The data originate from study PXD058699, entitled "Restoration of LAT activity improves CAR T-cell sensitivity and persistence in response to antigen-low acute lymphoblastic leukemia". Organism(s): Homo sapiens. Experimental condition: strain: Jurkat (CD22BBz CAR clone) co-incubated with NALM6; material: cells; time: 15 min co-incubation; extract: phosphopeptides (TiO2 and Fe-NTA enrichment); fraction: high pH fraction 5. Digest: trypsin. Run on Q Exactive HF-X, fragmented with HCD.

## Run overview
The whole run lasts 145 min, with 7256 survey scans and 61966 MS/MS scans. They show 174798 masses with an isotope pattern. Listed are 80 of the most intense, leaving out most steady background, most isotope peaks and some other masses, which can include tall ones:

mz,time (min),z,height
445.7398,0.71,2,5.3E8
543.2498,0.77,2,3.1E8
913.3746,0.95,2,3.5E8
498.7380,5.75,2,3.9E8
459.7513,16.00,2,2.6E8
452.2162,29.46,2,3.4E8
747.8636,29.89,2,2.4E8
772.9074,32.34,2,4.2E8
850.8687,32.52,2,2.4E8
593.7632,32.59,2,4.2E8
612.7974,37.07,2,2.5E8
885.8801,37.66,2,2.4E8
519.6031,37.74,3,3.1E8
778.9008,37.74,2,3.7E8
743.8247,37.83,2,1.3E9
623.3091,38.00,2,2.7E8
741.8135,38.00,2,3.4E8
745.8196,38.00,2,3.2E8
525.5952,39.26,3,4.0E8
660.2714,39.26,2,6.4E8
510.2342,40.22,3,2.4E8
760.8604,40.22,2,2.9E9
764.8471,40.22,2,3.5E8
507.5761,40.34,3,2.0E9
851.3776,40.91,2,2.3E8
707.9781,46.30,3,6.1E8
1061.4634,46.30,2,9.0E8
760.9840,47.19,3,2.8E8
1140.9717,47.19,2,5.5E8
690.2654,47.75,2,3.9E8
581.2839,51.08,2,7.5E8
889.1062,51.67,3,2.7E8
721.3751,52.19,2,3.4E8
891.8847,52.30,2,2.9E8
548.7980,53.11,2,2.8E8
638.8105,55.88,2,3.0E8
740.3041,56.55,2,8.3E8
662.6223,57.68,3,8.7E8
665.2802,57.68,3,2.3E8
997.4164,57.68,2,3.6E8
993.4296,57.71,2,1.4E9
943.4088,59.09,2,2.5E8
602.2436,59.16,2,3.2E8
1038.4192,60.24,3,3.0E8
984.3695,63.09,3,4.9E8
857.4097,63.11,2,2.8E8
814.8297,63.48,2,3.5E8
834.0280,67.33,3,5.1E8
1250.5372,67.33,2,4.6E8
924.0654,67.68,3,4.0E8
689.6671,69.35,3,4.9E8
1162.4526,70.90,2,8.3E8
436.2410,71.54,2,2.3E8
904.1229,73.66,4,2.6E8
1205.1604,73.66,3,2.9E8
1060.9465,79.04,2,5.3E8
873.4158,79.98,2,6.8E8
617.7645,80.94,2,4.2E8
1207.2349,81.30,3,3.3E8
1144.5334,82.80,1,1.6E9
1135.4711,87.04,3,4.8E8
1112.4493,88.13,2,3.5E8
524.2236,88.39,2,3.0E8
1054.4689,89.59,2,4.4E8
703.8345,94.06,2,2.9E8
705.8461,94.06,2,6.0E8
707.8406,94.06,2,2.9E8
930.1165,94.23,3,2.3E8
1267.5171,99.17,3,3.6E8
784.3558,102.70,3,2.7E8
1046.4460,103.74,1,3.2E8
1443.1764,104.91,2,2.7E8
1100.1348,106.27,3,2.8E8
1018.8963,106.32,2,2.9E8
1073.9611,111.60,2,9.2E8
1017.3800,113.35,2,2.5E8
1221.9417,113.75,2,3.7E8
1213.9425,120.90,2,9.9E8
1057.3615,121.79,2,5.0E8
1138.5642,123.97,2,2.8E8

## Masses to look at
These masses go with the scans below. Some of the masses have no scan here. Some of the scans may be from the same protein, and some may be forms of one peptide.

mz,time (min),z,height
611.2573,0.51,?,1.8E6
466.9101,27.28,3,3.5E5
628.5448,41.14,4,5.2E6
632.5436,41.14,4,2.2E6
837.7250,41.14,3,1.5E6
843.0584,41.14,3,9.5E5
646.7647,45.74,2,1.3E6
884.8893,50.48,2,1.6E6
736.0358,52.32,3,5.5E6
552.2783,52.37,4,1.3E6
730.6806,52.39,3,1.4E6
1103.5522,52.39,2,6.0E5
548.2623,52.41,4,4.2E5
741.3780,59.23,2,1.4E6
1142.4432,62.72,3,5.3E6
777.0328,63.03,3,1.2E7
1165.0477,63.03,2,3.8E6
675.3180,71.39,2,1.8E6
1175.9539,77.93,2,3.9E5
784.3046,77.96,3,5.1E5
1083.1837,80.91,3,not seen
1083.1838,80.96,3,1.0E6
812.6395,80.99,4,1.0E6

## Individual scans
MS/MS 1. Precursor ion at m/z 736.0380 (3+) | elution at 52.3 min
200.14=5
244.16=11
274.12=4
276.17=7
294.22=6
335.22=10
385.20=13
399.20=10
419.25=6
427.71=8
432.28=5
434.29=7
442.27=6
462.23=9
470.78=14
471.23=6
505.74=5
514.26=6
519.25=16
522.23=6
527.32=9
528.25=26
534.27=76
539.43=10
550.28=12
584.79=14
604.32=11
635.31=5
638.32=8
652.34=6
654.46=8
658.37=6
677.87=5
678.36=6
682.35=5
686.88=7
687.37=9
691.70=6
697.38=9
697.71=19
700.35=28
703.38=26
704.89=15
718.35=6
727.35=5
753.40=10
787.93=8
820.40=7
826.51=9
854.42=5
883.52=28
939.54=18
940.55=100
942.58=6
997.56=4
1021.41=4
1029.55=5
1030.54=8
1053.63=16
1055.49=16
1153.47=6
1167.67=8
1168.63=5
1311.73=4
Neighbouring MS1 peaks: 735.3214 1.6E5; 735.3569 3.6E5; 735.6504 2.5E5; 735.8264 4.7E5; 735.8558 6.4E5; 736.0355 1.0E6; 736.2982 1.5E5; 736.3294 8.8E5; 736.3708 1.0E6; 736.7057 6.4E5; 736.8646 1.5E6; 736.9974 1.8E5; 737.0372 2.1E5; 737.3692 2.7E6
Identified fragments:
294.22	y2+
399.20	b7-H3PO4++
419.25	b3+
427.71	b8-H3PO4++
442.27	y8++
470.78	y9++
471.23	b9-H3PO4++
527.32	y10++
528.25	b10-H3PO4++
534.27	b4+
539.43	y4+
584.79	b11-H3PO4++
654.46	y5+
700.35	b6-H3PO4+
703.38	p-H3PO4+++
704.89	y14++
787.93	y16-H3PO4++
826.51	y7+
854.42	b8-H3PO4+
883.52	y8+
940.55	y9+
1021.41	b9-H2O+
1053.63	y10+
1055.49	b10-H3PO4+
1153.47	b10+
1167.67	y11+
1311.73	y13+
Best hit: R(+6.02)QQDPS(+79.97)PGSNLGGGDDLK(+4.03)LR(+6.02) 99%
From: Isoform 2 of Core-binding factor subunit beta (CBFB, Q13951-2)

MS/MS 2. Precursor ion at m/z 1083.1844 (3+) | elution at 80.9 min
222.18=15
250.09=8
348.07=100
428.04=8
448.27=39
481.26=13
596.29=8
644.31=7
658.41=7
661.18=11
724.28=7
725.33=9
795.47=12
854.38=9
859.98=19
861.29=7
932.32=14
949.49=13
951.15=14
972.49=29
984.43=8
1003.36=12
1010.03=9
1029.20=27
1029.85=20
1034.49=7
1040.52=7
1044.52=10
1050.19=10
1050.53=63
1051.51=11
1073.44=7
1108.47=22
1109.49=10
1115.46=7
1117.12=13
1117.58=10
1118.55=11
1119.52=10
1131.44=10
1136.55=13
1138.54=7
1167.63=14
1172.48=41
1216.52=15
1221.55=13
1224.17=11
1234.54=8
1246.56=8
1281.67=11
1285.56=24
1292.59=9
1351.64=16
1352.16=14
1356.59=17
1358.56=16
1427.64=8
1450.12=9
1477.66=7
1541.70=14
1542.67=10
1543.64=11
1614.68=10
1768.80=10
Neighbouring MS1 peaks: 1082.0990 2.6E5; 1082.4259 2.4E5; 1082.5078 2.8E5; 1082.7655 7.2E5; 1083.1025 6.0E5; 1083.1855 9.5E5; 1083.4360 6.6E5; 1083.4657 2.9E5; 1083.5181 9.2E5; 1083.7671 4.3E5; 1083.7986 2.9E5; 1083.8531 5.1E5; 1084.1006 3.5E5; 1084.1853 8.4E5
Identified fragments:
222.18	y2+
448.27	y4+
658.41	y6+
795.47	y14++
859.98	y15++
949.49	y25+++
1010.03	y18++
1050.53	p-H3PO4+++
1117.12	y20++
1167.63	y21++
1224.17	y22++
1281.67	y23++
1351.64	b24-H3PO4++
Best hit: S(+79.97)FSM(+15.99)HDLTTIQGDEPVGQR(+6.02)PYQPLPEAK(+4.03) 80% / SFS(+79.97)M(+15.99)HDLTTIQGDEPVGQR(+6.02)PYQPLPEAK(+4.03) 5%
Positional isomers that this scan does not fully resolve.
From: Receptor expression-enhancing protein 3 (REEP3, Q6NUK4)

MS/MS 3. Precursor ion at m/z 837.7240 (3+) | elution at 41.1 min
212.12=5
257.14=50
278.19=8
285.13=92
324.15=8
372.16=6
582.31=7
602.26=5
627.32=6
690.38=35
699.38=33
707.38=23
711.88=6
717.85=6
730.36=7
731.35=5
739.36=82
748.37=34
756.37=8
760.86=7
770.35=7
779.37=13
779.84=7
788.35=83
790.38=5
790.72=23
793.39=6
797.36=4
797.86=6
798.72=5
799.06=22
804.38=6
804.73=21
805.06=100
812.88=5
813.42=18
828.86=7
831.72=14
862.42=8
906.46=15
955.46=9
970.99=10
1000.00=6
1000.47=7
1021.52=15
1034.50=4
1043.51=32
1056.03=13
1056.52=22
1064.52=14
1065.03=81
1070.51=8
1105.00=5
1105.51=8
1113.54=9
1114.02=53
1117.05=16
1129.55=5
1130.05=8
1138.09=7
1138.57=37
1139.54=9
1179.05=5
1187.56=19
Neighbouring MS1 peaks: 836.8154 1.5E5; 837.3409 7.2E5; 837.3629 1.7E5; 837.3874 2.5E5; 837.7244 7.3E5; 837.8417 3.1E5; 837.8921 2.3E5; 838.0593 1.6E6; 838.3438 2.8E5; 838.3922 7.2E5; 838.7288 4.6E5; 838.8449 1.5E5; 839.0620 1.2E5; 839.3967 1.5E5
Identified fragments:
257.14	a2+
278.19	y2+
285.13	b2+
372.16	b3+
602.26	b5+
627.32	y10++
707.38	y12-H3PO4++
756.37	y12++
770.35	b7-H2O+
788.35	b7+
805.06	p-H3PO4+++
813.42	y14-H3PO4++
831.72	p-H2O+++
862.42	y14++
906.46	y16-H3PO4++
955.46	y16++
970.99	y17-H3PO4++
1021.52	y18-H3PO4++
1034.50	y8+
1065.03	y19-H3PO4++
1070.51	y18++
1105.00	y19-H2O++
1105.51	y19-NH3++
1114.02	y19++
1138.57	y20-H3PO4++
1179.05	y20-NH3++
1187.56	y20++
Best hit: HFSTESVPDEEGR(+6.02)QS(+79.97)PAMR(+6.02)PR(+6.02) 99%
From: Microtubule-associated serine/threonine-protein kinase 2 (MAST2, Q6P0Q8)

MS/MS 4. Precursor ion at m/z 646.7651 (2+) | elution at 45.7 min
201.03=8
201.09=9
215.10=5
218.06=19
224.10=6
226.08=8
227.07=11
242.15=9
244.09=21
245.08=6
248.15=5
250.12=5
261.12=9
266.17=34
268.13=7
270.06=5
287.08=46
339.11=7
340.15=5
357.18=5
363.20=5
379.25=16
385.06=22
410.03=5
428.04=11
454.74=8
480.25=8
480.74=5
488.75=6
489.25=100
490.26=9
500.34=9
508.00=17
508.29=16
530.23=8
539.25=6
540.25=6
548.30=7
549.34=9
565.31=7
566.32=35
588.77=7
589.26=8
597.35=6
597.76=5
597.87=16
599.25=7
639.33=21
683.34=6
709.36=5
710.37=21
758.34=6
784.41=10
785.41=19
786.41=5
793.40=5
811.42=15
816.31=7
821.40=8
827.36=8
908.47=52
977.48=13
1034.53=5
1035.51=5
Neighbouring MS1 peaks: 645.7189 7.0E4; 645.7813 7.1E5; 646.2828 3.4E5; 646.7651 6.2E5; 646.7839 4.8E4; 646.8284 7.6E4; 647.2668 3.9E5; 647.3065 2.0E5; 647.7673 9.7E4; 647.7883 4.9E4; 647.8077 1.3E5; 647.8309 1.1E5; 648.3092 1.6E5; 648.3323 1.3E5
Identified fragments:
218.06	b2+
248.15	y2-H2O+
266.17	y2+
287.08	b3-H3PO4+
379.25	y3+
385.06	b3+
454.74	y8++
489.25	y9-H3PO4++
508.29	y4+
530.23	internal-PTAME
639.33	y5+
710.37	y6+
793.40	y7-H2O+
811.42	y7+
816.31	b8-H3PO4+
908.47	y8+
977.48	y9-H3PO4+
Best hit: C(+57.02)GS(+79.97)PTAMEIDK(+4.03) 99%
From: Inositol-trisphosphate 3-kinase B (ITPKB, P27987)

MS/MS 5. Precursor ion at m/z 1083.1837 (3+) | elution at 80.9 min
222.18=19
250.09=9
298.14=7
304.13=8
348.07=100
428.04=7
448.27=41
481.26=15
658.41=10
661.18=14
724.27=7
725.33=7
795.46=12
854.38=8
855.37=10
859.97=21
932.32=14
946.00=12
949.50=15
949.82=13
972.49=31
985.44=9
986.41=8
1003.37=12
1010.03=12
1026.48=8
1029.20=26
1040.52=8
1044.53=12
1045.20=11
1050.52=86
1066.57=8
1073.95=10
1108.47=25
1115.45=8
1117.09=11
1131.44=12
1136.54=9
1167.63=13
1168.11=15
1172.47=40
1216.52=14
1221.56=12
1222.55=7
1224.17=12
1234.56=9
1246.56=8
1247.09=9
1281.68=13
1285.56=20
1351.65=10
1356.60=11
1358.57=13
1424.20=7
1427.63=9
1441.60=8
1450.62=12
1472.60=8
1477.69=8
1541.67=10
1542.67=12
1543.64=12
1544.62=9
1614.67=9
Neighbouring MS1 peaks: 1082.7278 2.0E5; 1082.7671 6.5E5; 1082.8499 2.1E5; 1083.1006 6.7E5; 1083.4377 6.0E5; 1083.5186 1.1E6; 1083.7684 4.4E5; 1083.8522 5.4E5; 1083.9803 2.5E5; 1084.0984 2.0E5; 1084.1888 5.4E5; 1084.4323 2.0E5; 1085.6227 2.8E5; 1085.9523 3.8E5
Identified fragments:
222.18	y2+
298.14	internal-PEA
304.13	b3-H3PO4+
448.27	y4+
658.41	y6+
795.46	y14++
859.97	y15++
946.00	y17++
1010.03	y18++
1050.52	p-H3PO4+++
1066.57	y19++
1117.09	y20++
1167.63	y21++
1222.55	b21-H2O++
1224.17	y22++
1281.68	y23++
1351.65	b24-H3PO4++
Best hit: S(+79.97)FSM(+15.99)HDLTTIQGDEPVGQR(+6.02)PYQPLPEAK(+4.03) 75% / SFS(+79.97)M(+15.99)HDLTTIQGDEPVGQR(+6.02)PYQPLPEAK(+4.03) 10%
Positional isomers that this scan does not fully resolve.
From: Receptor expression-enhancing protein 3 (REEP3, Q6NUK4)

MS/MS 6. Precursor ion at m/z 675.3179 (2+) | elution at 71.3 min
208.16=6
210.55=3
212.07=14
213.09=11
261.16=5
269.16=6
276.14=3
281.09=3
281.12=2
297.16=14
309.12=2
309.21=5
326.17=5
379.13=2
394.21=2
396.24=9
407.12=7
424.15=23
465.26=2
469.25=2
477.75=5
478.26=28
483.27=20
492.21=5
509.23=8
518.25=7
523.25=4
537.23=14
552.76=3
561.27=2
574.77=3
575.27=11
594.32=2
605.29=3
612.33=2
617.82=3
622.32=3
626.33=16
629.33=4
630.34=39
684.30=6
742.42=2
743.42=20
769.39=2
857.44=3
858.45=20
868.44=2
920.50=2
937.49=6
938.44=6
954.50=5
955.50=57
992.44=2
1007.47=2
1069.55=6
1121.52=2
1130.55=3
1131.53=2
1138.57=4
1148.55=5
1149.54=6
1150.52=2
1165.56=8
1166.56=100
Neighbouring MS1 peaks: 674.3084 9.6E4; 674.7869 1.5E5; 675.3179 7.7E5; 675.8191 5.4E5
Identified fragments:
208.16	y2+
213.09	internal-PD
261.16	internal-IF
281.09	b2+
297.16	b3-H3PO4+
309.21	y3+
326.17	internal-PDI
394.21	b4-H3PO4+
396.24	y4+
465.26	y5-H2O+
469.25	y9-H2O++
478.26	y9++
483.27	y5+
509.23	b5-H3PO4+
612.33	y6-H2O+
622.32	b6-H3PO4+
626.33	p-H3PO4++
630.34	y6+
743.42	y7+
769.39	b7-H3PO4+
858.45	y8+
937.49	y9-H2O+
955.50	y9+
1069.55	y10+
1138.57	y11-H3PO4+
Best hit: LS(+79.97)NPDIFSSTGK(+4.03) 99%
From: Microtubule-associated serine/threonine-protein kinase 2 (MAST2, Q6P0Q8)

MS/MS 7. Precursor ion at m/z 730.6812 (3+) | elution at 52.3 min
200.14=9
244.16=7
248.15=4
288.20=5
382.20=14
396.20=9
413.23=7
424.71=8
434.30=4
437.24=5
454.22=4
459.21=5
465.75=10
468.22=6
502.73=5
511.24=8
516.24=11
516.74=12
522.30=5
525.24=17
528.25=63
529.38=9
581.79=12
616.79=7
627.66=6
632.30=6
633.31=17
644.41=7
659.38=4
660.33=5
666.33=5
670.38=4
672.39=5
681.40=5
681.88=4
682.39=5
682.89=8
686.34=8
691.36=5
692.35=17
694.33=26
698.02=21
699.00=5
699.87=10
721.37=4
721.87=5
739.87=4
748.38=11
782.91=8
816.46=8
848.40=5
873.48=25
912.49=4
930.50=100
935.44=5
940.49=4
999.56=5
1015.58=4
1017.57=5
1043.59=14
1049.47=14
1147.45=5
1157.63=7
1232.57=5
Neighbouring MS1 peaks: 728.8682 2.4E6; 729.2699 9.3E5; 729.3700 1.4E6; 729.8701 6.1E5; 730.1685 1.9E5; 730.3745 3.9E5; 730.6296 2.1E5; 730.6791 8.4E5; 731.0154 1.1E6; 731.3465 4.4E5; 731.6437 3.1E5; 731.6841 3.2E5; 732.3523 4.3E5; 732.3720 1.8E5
Identified fragments:
200.14	y3-NH3++
288.20	y2+
396.20	b3-NH3+
413.23	b3+
424.71	b8-H3PO4++
437.24	y8++
465.75	y9++
468.22	b9-H3PO4++
522.30	y10++
525.24	b10-H3PO4++
528.25	b4+
529.38	y4+
581.79	b11-H3PO4++
644.41	y5+
691.36	y14-NH3++
694.33	b6-H3PO4+
698.02	p-H3PO4+++
699.87	y14++
782.91	y16-H3PO4++
816.46	y7+
848.40	b8-H3PO4+
873.48	y8+
912.49	y9-H2O+
930.50	y9+
935.44	b9-H3PO4+
1043.59	y10+
1049.47	b10-H3PO4+
1147.45	b10+
1157.63	y11+
Best hit: RQQDPS(+79.97)PGSNLGGGDDLKLR 99%
From: Isoform 2 of Core-binding factor subunit beta (CBFB, Q13951-2)

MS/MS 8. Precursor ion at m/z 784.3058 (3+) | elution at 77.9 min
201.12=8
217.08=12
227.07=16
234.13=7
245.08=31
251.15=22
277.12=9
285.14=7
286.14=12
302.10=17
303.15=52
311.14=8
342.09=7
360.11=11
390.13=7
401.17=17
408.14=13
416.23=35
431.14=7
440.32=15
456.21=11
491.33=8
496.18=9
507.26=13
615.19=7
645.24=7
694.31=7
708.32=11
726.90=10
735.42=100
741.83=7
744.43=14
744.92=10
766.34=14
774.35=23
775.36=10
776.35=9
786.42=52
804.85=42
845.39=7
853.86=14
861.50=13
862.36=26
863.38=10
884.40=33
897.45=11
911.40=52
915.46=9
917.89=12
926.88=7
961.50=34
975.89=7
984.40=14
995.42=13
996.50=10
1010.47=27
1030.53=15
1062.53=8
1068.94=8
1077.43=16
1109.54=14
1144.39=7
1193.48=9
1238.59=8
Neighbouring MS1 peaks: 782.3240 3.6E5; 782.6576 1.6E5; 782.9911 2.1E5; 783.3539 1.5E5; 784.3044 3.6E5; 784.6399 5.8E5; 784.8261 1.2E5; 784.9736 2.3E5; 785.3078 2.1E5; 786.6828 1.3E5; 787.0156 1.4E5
Identified fragments:
285.14	y2-H2O+
286.14	b3+
302.10	internal-GED
303.15	y2+
342.09	internal-DED-H2O
360.11	internal-DED
401.17	b4+
416.23	y3+
431.14	internal-GEDE
456.21	y7++
496.18	internal-HNED
645.24	b6+
741.83	y12++
774.35	y6+
776.35	y13-H3PO4++
804.85	y14-H3PO4++
862.36	y15-H3PO4++
911.40	y7+
926.88	y16-H3PO4++
975.89	y16++
984.40	y17-H3PO4++
1010.47	y8+
1077.43	y19-H3PO4++
1109.54	y9+
1144.39	b11-H3PO4+
1238.59	y10+
Best hit: VGEDEDGS(+79.97)DEEVVHNEDIHF 99%
From: E3 SUMO-protein ligase RanBP2 (RANBP2, P49792)

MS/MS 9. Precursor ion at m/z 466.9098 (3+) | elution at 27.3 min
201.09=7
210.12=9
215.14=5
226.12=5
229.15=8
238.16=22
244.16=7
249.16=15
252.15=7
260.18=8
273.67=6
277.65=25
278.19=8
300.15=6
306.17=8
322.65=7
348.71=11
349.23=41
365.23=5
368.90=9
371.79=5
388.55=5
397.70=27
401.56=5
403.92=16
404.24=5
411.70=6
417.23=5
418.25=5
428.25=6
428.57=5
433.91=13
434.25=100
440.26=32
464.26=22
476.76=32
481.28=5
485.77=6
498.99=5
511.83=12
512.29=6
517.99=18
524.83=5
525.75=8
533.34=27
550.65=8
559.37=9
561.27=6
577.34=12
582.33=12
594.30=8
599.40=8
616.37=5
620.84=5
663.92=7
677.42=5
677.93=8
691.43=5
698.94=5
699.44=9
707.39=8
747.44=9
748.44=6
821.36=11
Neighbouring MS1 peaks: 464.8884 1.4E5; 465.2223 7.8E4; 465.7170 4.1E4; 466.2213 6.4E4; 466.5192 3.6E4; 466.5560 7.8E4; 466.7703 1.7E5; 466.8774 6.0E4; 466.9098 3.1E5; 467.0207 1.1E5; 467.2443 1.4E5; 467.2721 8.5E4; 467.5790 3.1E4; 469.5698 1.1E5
Identified fragments:
260.18	y2-H2O+
277.65	b4-H3PO4++
278.19	y2+
306.17	b5-H3PO4++
349.23	y3+
365.23	y7-H2O++
411.70	b6++
434.25	p-H3PO4+++
464.26	y4+
476.76	b8-H3PO4++
512.29	b9-H3PO4++
525.75	b8++
561.27	b9++
577.34	y5+
747.44	y7+
Best hit: R(+6.02)R(+6.02)C(+57.02)S(+79.97)GLLDAPR(+6.02) 99%
From: Microtubule-associated serine/threonine-protein kinase 2 (MAST2, Q6P0Q8)

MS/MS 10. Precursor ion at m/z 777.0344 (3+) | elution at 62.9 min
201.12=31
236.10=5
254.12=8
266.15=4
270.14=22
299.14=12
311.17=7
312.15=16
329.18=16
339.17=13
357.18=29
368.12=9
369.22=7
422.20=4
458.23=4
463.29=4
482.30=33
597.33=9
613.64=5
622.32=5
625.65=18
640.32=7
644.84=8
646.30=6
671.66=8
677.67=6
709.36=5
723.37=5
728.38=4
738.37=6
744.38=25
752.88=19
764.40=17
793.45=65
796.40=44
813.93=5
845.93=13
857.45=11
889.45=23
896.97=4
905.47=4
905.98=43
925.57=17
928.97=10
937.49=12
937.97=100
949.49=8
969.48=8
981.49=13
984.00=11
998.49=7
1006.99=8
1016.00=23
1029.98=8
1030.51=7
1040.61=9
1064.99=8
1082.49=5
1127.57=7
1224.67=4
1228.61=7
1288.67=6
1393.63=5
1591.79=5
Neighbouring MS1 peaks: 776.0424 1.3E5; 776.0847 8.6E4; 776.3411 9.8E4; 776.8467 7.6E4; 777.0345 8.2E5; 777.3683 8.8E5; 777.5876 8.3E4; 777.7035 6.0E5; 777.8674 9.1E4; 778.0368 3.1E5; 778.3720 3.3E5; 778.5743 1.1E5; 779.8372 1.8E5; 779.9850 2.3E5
Identified fragments:
201.12	b2+
270.14	b3-H3PO4+
312.15	internal-PVD
357.18	b4-H3PO4+
368.12	b3+
369.22	y3+
463.29	y8++
482.30	y4+
597.33	y5+
640.32	b7-H3PO4+
644.84	y11++
709.36	y12++
744.38	p-H3PO4+++
752.88	y13++
764.40	y14-CH4SO++
793.45	y7+
796.40	y14++
813.93	y15-CH4SO++
845.93	y15++
857.45	y16-CH4SO++
889.45	y16++
905.98	y17-CH4SO++
925.57	y8+
928.97	y17-H2O++
937.97	y17++
949.49	y18-CH4SO++
981.49	y18++
1016.00	y19-H3PO4++
1040.61	y9+
1064.99	y19++
1288.67	y11+
1591.79	y14+
Best hit: SIS(+79.97)SPSVSSETM(+15.99)DK(+4.03)PVDLSTR(+6.02) 95%
From: E3 SUMO-protein ligase RanBP2 (RANBP2, P49792)

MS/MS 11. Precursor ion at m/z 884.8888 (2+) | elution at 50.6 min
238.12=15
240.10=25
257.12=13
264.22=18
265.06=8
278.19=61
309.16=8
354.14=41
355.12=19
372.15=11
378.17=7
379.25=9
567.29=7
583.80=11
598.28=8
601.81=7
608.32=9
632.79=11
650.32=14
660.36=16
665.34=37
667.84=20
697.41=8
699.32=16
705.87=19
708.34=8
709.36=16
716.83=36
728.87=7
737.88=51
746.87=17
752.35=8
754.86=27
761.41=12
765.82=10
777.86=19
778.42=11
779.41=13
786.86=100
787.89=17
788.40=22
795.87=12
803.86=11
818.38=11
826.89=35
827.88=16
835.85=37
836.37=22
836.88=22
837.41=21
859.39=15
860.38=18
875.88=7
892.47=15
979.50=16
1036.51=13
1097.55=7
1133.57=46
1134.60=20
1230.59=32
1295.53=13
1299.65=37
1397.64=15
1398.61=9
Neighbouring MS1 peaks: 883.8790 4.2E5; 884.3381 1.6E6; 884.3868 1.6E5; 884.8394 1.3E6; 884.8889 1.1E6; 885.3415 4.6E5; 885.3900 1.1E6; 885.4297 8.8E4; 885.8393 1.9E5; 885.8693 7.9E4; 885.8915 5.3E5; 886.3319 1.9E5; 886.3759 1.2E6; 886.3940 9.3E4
Identified fragments:
240.10	b2-NH3+
257.12	b2+
264.22	y2+
354.14	b3-H2O+
355.12	b3-NH3+
372.15	b3+
379.25	y3+
567.29	y12++
601.81	y13-H3PO4++
608.32	y6+
650.32	y14-H3PO4++
665.34	y7+
699.32	y14++
761.41	y8-NH3+
778.42	y8+
875.88	p-H2O++
892.47	y9+
979.50	y10+
1036.51	y11+
1133.57	y12+
1299.65	y14-H3PO4+
1397.64	y14+
Best hit: QQDPS(+79.97)PGSNLGGGDDLK(+4.03) 99%
From: Isoform 2 of Core-binding factor subunit beta (CBFB, Q13951-2)

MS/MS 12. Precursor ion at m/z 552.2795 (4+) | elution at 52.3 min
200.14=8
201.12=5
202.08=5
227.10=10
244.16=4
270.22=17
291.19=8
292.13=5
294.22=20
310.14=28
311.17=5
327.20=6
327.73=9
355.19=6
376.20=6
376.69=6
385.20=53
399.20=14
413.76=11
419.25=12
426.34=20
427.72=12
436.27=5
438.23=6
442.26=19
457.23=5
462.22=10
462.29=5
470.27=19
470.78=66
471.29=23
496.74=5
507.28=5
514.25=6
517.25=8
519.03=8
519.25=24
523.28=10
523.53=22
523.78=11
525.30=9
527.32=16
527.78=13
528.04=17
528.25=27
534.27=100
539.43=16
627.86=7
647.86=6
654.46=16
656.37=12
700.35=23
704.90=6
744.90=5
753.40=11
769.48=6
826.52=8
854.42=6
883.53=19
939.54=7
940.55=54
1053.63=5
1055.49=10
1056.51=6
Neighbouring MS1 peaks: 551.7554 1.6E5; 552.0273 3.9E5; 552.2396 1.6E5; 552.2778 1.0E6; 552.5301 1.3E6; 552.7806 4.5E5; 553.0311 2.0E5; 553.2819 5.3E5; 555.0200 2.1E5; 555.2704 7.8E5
Same neutral mass as scan 1, in a different charge state and at about the same time. The peaks in common include that scan's y5+, y8+, y8++, y9+, y9++, y10+, y10++ and y14++.
Identified fragments:
201.12	b3-H2O++
202.08	internal-SN
270.22	y4++
291.19	b2+
294.22	y2+
327.73	y5++
399.20	b7-H3PO4++
413.76	y7++
419.25	b3+
426.34	y3+
427.72	b8-H3PO4++
442.26	y8++
470.27	y14+++
470.78	y9++
517.25	b4-NH3+
527.32	y10++
527.78	p-H3PO4++++
528.04	p-H3PO4++++ isotope
528.25	b10-H3PO4++
534.27	b4+
539.43	y4+
627.86	y12++
647.86	y13-NH3++
654.46	y5+
656.37	y13++
700.35	b6-H3PO4+
704.90	y14++
769.48	y6+
854.42	b8-H3PO4+
883.53	y8+
940.55	y9+
1053.63	y10+
1055.49	b10-H3PO4+
Best hit: R(+6.02)QQDPS(+79.97)PGSNLGGGDDLK(+4.03)LR(+6.02) 99%
From: Isoform 2 of Core-binding factor subunit beta (CBFB, Q13951-2)

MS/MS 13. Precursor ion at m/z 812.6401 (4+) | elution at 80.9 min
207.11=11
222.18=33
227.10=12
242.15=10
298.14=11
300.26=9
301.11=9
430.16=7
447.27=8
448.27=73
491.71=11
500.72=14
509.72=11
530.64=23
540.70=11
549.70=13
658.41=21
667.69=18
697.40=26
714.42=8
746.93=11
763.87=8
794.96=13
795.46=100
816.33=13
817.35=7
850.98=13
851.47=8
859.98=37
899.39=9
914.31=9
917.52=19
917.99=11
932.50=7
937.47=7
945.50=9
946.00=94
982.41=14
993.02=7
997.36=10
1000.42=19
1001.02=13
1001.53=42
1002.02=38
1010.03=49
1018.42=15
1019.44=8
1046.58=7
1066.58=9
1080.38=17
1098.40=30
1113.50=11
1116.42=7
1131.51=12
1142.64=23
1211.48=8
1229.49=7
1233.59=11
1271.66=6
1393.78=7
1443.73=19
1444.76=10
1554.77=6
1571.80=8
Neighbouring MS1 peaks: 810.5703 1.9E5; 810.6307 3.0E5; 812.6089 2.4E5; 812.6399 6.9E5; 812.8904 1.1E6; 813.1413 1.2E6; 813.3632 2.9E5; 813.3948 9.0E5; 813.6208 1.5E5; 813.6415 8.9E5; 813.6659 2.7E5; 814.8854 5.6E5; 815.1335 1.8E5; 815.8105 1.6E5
Identified fragments:
207.11	a2+
222.18	y2+
227.10	internal-EP
242.15	internal-IQ
298.14	internal-PEA
301.11	internal-QGD
430.16	internal-QGDE
448.27	y4+
509.72	b9-H3PO4++
530.64	y14+++
549.70	b9-H2O++
658.41	y6+
697.40	y12++
746.93	y13++
795.46	y14++
816.33	b7-H3PO4+
850.98	y15-H2O++
851.47	y15-NH3++
859.98	y15++
914.31	b7+
932.50	y8-NH3+
946.00	y17++
1001.02	y18-H2O++
1010.03	y18++
1046.58	y9+
1066.58	y19++
1098.40	b9-H2O+
1116.42	b9+
1131.51	b10-H3PO4+
1211.48	b10-H2O+
1229.49	b10+
1393.78	y12+
Best hit: SFS(+79.97)M(+15.99)HDLTTIQGDEPVGQR(+6.02)PYQPLPEAK(+4.03) 50% / S(+79.97)FSM(+15.99)HDLTTIQGDEPVGQR(+6.02)PYQPLPEAK(+4.03) 40%
Positional isomers that this scan does not fully resolve.
From: Receptor expression-enhancing protein 3 (REEP3, Q6NUK4)

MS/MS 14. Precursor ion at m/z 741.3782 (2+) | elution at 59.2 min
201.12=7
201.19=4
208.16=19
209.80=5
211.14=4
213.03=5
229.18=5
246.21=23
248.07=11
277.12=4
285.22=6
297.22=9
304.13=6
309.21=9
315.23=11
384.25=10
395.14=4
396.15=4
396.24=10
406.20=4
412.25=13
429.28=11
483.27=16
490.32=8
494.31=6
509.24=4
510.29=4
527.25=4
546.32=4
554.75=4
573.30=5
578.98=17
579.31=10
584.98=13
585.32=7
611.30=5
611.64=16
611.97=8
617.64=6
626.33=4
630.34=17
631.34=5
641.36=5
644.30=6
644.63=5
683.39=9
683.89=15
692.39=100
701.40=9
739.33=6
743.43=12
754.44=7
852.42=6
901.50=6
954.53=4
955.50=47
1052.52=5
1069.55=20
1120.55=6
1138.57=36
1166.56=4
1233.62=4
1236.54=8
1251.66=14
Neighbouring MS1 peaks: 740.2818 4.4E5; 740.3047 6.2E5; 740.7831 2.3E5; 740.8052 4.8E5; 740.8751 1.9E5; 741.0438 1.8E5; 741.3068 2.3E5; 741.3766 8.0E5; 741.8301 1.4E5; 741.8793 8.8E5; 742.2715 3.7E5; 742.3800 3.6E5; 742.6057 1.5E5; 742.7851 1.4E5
Compared with scan 6, this peptide measures about 132.12 Da heavier. Recurring here: that scan's y2+, y3+, y4+, y5+, y6+, y7+, y9+ and y10+.
Identified fragments:
208.16	y2+
229.18	b2-NH3+
246.21	b2+
309.21	y3+
315.23	b3-H3PO4+
395.14	internal-LS(+79.97)N
396.24	y4+
429.28	b4-H3PO4+
483.27	y5+
509.24	b4-H2O+
527.25	b4+
626.33	y12-H3PO4++
630.34	y6+
641.36	b6-H3PO4+
692.39	p-H3PO4++
739.33	b6+
743.43	y7+
754.44	b7-H3PO4+
852.42	b7+
901.50	b8-H3PO4+
955.50	y9+
1052.52	y10-NH3+
1069.55	y10+
1138.57	y11-H3PO4+
1236.54	y11+
1251.66	y12-H3PO4+
Best hit: K(+4.03)LS(+79.97)NPDIFSSTGK(+4.03) 99%
From: Microtubule-associated serine/threonine-protein kinase 2 (MAST2, Q6P0Q8)

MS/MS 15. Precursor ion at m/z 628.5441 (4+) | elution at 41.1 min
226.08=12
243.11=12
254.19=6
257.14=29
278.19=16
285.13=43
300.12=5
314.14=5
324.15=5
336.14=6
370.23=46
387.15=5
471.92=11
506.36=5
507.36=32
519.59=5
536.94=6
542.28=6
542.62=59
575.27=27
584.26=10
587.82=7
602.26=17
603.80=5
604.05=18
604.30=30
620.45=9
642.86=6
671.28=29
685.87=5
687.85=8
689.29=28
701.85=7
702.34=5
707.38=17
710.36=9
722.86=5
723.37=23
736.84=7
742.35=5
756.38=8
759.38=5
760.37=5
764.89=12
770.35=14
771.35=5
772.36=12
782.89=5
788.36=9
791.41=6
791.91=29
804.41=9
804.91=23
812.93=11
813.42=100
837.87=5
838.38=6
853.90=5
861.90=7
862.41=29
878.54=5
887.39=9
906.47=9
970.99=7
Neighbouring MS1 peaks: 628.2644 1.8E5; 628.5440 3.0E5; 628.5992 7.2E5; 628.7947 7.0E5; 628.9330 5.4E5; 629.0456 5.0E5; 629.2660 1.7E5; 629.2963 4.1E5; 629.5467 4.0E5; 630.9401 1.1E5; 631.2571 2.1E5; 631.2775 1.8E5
The same neutral mass as scan 3, at another charge and at about the same time. Shared peaks include scan 3's b2+, b5+, b7+, y2+ and y14++.
Identified fragments:
257.14	a2+
278.19	y2+
285.13	b2+
336.14	b6-H2O++
370.23	y6++
575.27	y14+++
602.26	b5+
604.05	p-H3PO4++++
604.30	p-H3PO4++++ isotope
642.86	y11-H3PO4++
671.28	b6-H2O+
689.29	b6+
707.38	y12-H3PO4++
760.37	a7+
764.89	y13-H3PO4++
770.35	b7-H2O+
788.36	b7+
813.42	y14-H3PO4++
837.87	b15-H3PO4++
838.38	b15-H3PO4++ isotope
862.41	y14++
906.47	y16-H3PO4++
970.99	y17-H3PO4++
Best hit: HFSTESVPDEEGR(+6.02)QS(+79.97)PAMR(+6.02)PR(+6.02) 99%
From: Microtubule-associated serine/threonine-protein kinase 2 (MAST2, Q6P0Q8)

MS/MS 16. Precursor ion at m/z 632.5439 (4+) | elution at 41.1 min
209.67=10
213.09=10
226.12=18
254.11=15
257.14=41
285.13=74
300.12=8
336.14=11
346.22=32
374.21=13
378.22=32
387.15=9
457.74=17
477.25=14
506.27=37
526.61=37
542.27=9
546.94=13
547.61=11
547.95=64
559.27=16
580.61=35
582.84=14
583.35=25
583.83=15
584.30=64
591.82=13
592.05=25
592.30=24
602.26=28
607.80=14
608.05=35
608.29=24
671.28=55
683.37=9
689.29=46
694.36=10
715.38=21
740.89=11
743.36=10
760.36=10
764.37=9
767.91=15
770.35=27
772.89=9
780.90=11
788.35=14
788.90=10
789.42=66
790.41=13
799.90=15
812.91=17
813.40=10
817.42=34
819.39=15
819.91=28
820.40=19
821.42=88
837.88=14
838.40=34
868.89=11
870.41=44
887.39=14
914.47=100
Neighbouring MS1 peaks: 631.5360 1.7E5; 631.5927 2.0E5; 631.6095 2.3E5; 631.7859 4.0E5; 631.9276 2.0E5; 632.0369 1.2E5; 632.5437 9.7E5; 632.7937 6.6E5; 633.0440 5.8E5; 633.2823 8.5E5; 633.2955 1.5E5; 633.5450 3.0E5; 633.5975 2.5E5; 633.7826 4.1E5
Compared with scan 3, this peptide measures about 16.00 Da heavier. Recurring here: scan 3's b2+, b5+ and b7+. Moved by the same mass, divided by the ion's charge: scan 3's y12++ to 764.37, y14++ to 870.41.
Identified fragments:
213.09	internal-PD
257.14	a2+
285.13	b2+
336.14	b6-H2O++
346.22	y6-CH4SO++
378.22	y6++
477.25	internal-EGR(+6.02)Q
580.61	y14+++
602.26	b5+
608.05	p-H3PO4++++
671.28	b6-H2O+
689.29	b6+
715.38	y12-H3PO4++
760.36	a7+
764.37	y12++
770.35	b7-H2O+
772.89	y13-H3PO4++
788.35	b7+
821.42	y14-H3PO4++
837.88	b15-H3PO4++
838.40	y14-CH4SO++
870.41	y14++
914.47	y16-H3PO4++
Best hit: HFSTESVPDEEGR(+6.02)QS(+79.97)PAM(+15.99)R(+6.02)PR(+6.02) 90%
From: Microtubule-associated serine/threonine-protein kinase 2 (MAST2, Q6P0Q8)

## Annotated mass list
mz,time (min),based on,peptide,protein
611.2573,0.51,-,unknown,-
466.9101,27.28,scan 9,R(+6.02)R(+6.02)C(+57.02)S(+79.97)GLLDAPR(+6.02),MAST2
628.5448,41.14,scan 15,HFSTESVPDEEGR(+6.02)QS(+79.97)PAMR(+6.02)PR(+6.02),MAST2
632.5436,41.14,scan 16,HFSTESVPDEEGR(+6.02)QS(+79.97)PAM(+15.99)R(+6.02)PR(+6.02),MAST2
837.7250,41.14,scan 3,HFSTESVPDEEGR(+6.02)QS(+79.97)PAMR(+6.02)PR(+6.02),MAST2
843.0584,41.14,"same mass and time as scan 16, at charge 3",HFSTESVPDEEGR(+6.02)QS(+79.97)PAM(+15.99)R(+6.02)PR(+6.02),MAST2
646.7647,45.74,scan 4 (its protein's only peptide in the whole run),C(+57.02)GS(+79.97)PTAMEIDK(+4.03),ITPKB (rests on one peptide)
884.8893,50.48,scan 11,QQDPS(+79.97)PGSNLGGGDDLK(+4.03),CBFB
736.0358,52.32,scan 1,R(+6.02)QQDPS(+79.97)PGSNLGGGDDLK(+4.03)LR(+6.02),CBFB
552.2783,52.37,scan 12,R(+6.02)QQDPS(+79.97)PGSNLGGGDDLK(+4.03)LR(+6.02),CBFB
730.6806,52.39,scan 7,RQQDPS(+79.97)PGSNLGGGDDLKLR,CBFB
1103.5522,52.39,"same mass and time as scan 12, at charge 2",R(+6.02)QQDPS(+79.97)PGSNLGGGDDLK(+4.03)LR(+6.02),CBFB
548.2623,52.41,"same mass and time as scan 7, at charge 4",RQQDPS(+79.97)PGSNLGGGDDLKLR,CBFB
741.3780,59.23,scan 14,K(+4.03)LS(+79.97)NPDIFSSTGK(+4.03),MAST2
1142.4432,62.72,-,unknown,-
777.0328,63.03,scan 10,SIS(+79.97)SPSVSSETM(+15.99)DK(+4.03)PVDLSTR(+6.02),RANBP2
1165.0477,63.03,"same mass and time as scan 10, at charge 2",SIS(+79.97)SPSVSSETM(+15.99)DK(+4.03)PVDLSTR(+6.02),RANBP2
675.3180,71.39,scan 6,LS(+79.97)NPDIFSSTGK(+4.03),MAST2
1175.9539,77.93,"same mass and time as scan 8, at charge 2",VGEDEDGS(+79.97)DEEVVHNEDIHF,RANBP2
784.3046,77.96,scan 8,VGEDEDGS(+79.97)DEEVVHNEDIHF,RANBP2
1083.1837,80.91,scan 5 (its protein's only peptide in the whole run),S(+79.97)FSM(+15.99)HDLTTIQGDEPVGQR(+6.02)PYQPLPEAK(+4.03) (site uncertain),REEP3 (rests on one peptide)
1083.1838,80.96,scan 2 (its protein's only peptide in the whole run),S(+79.97)FSM(+15.99)HDLTTIQGDEPVGQR(+6.02)PYQPLPEAK(+4.03) (site uncertain),REEP3 (rests on one peptide)
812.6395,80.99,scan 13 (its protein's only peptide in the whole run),SFS(+79.97)M(+15.99)HDLTTIQGDEPVGQR(+6.02)PYQPLPEAK(+4.03) (site uncertain),REEP3 (rests on one peptide)

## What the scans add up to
- Scans 1, 7, 11 and 12: 2 peptides of Isoform 2 of Core-binding factor subunit beta (CBFB, Q13951-2). These scans cover residues 168-187 of its 187 residues.
- Scans 3, 6, 9, 14, 15 and 16: 4 peptides of Microtubule-associated serine/threonine-protein kinase 2 (MAST2, Q6P0Q8). These scans cover residues 72-84, 276-296 and 928-938 of its 1798 residues.
- Scans 8 and 10: 2 peptides of E3 SUMO-protein ligase RanBP2 (RANBP2, P49792). These scans cover residues 2802-2822 and 2893-2912 of its 3224 residues.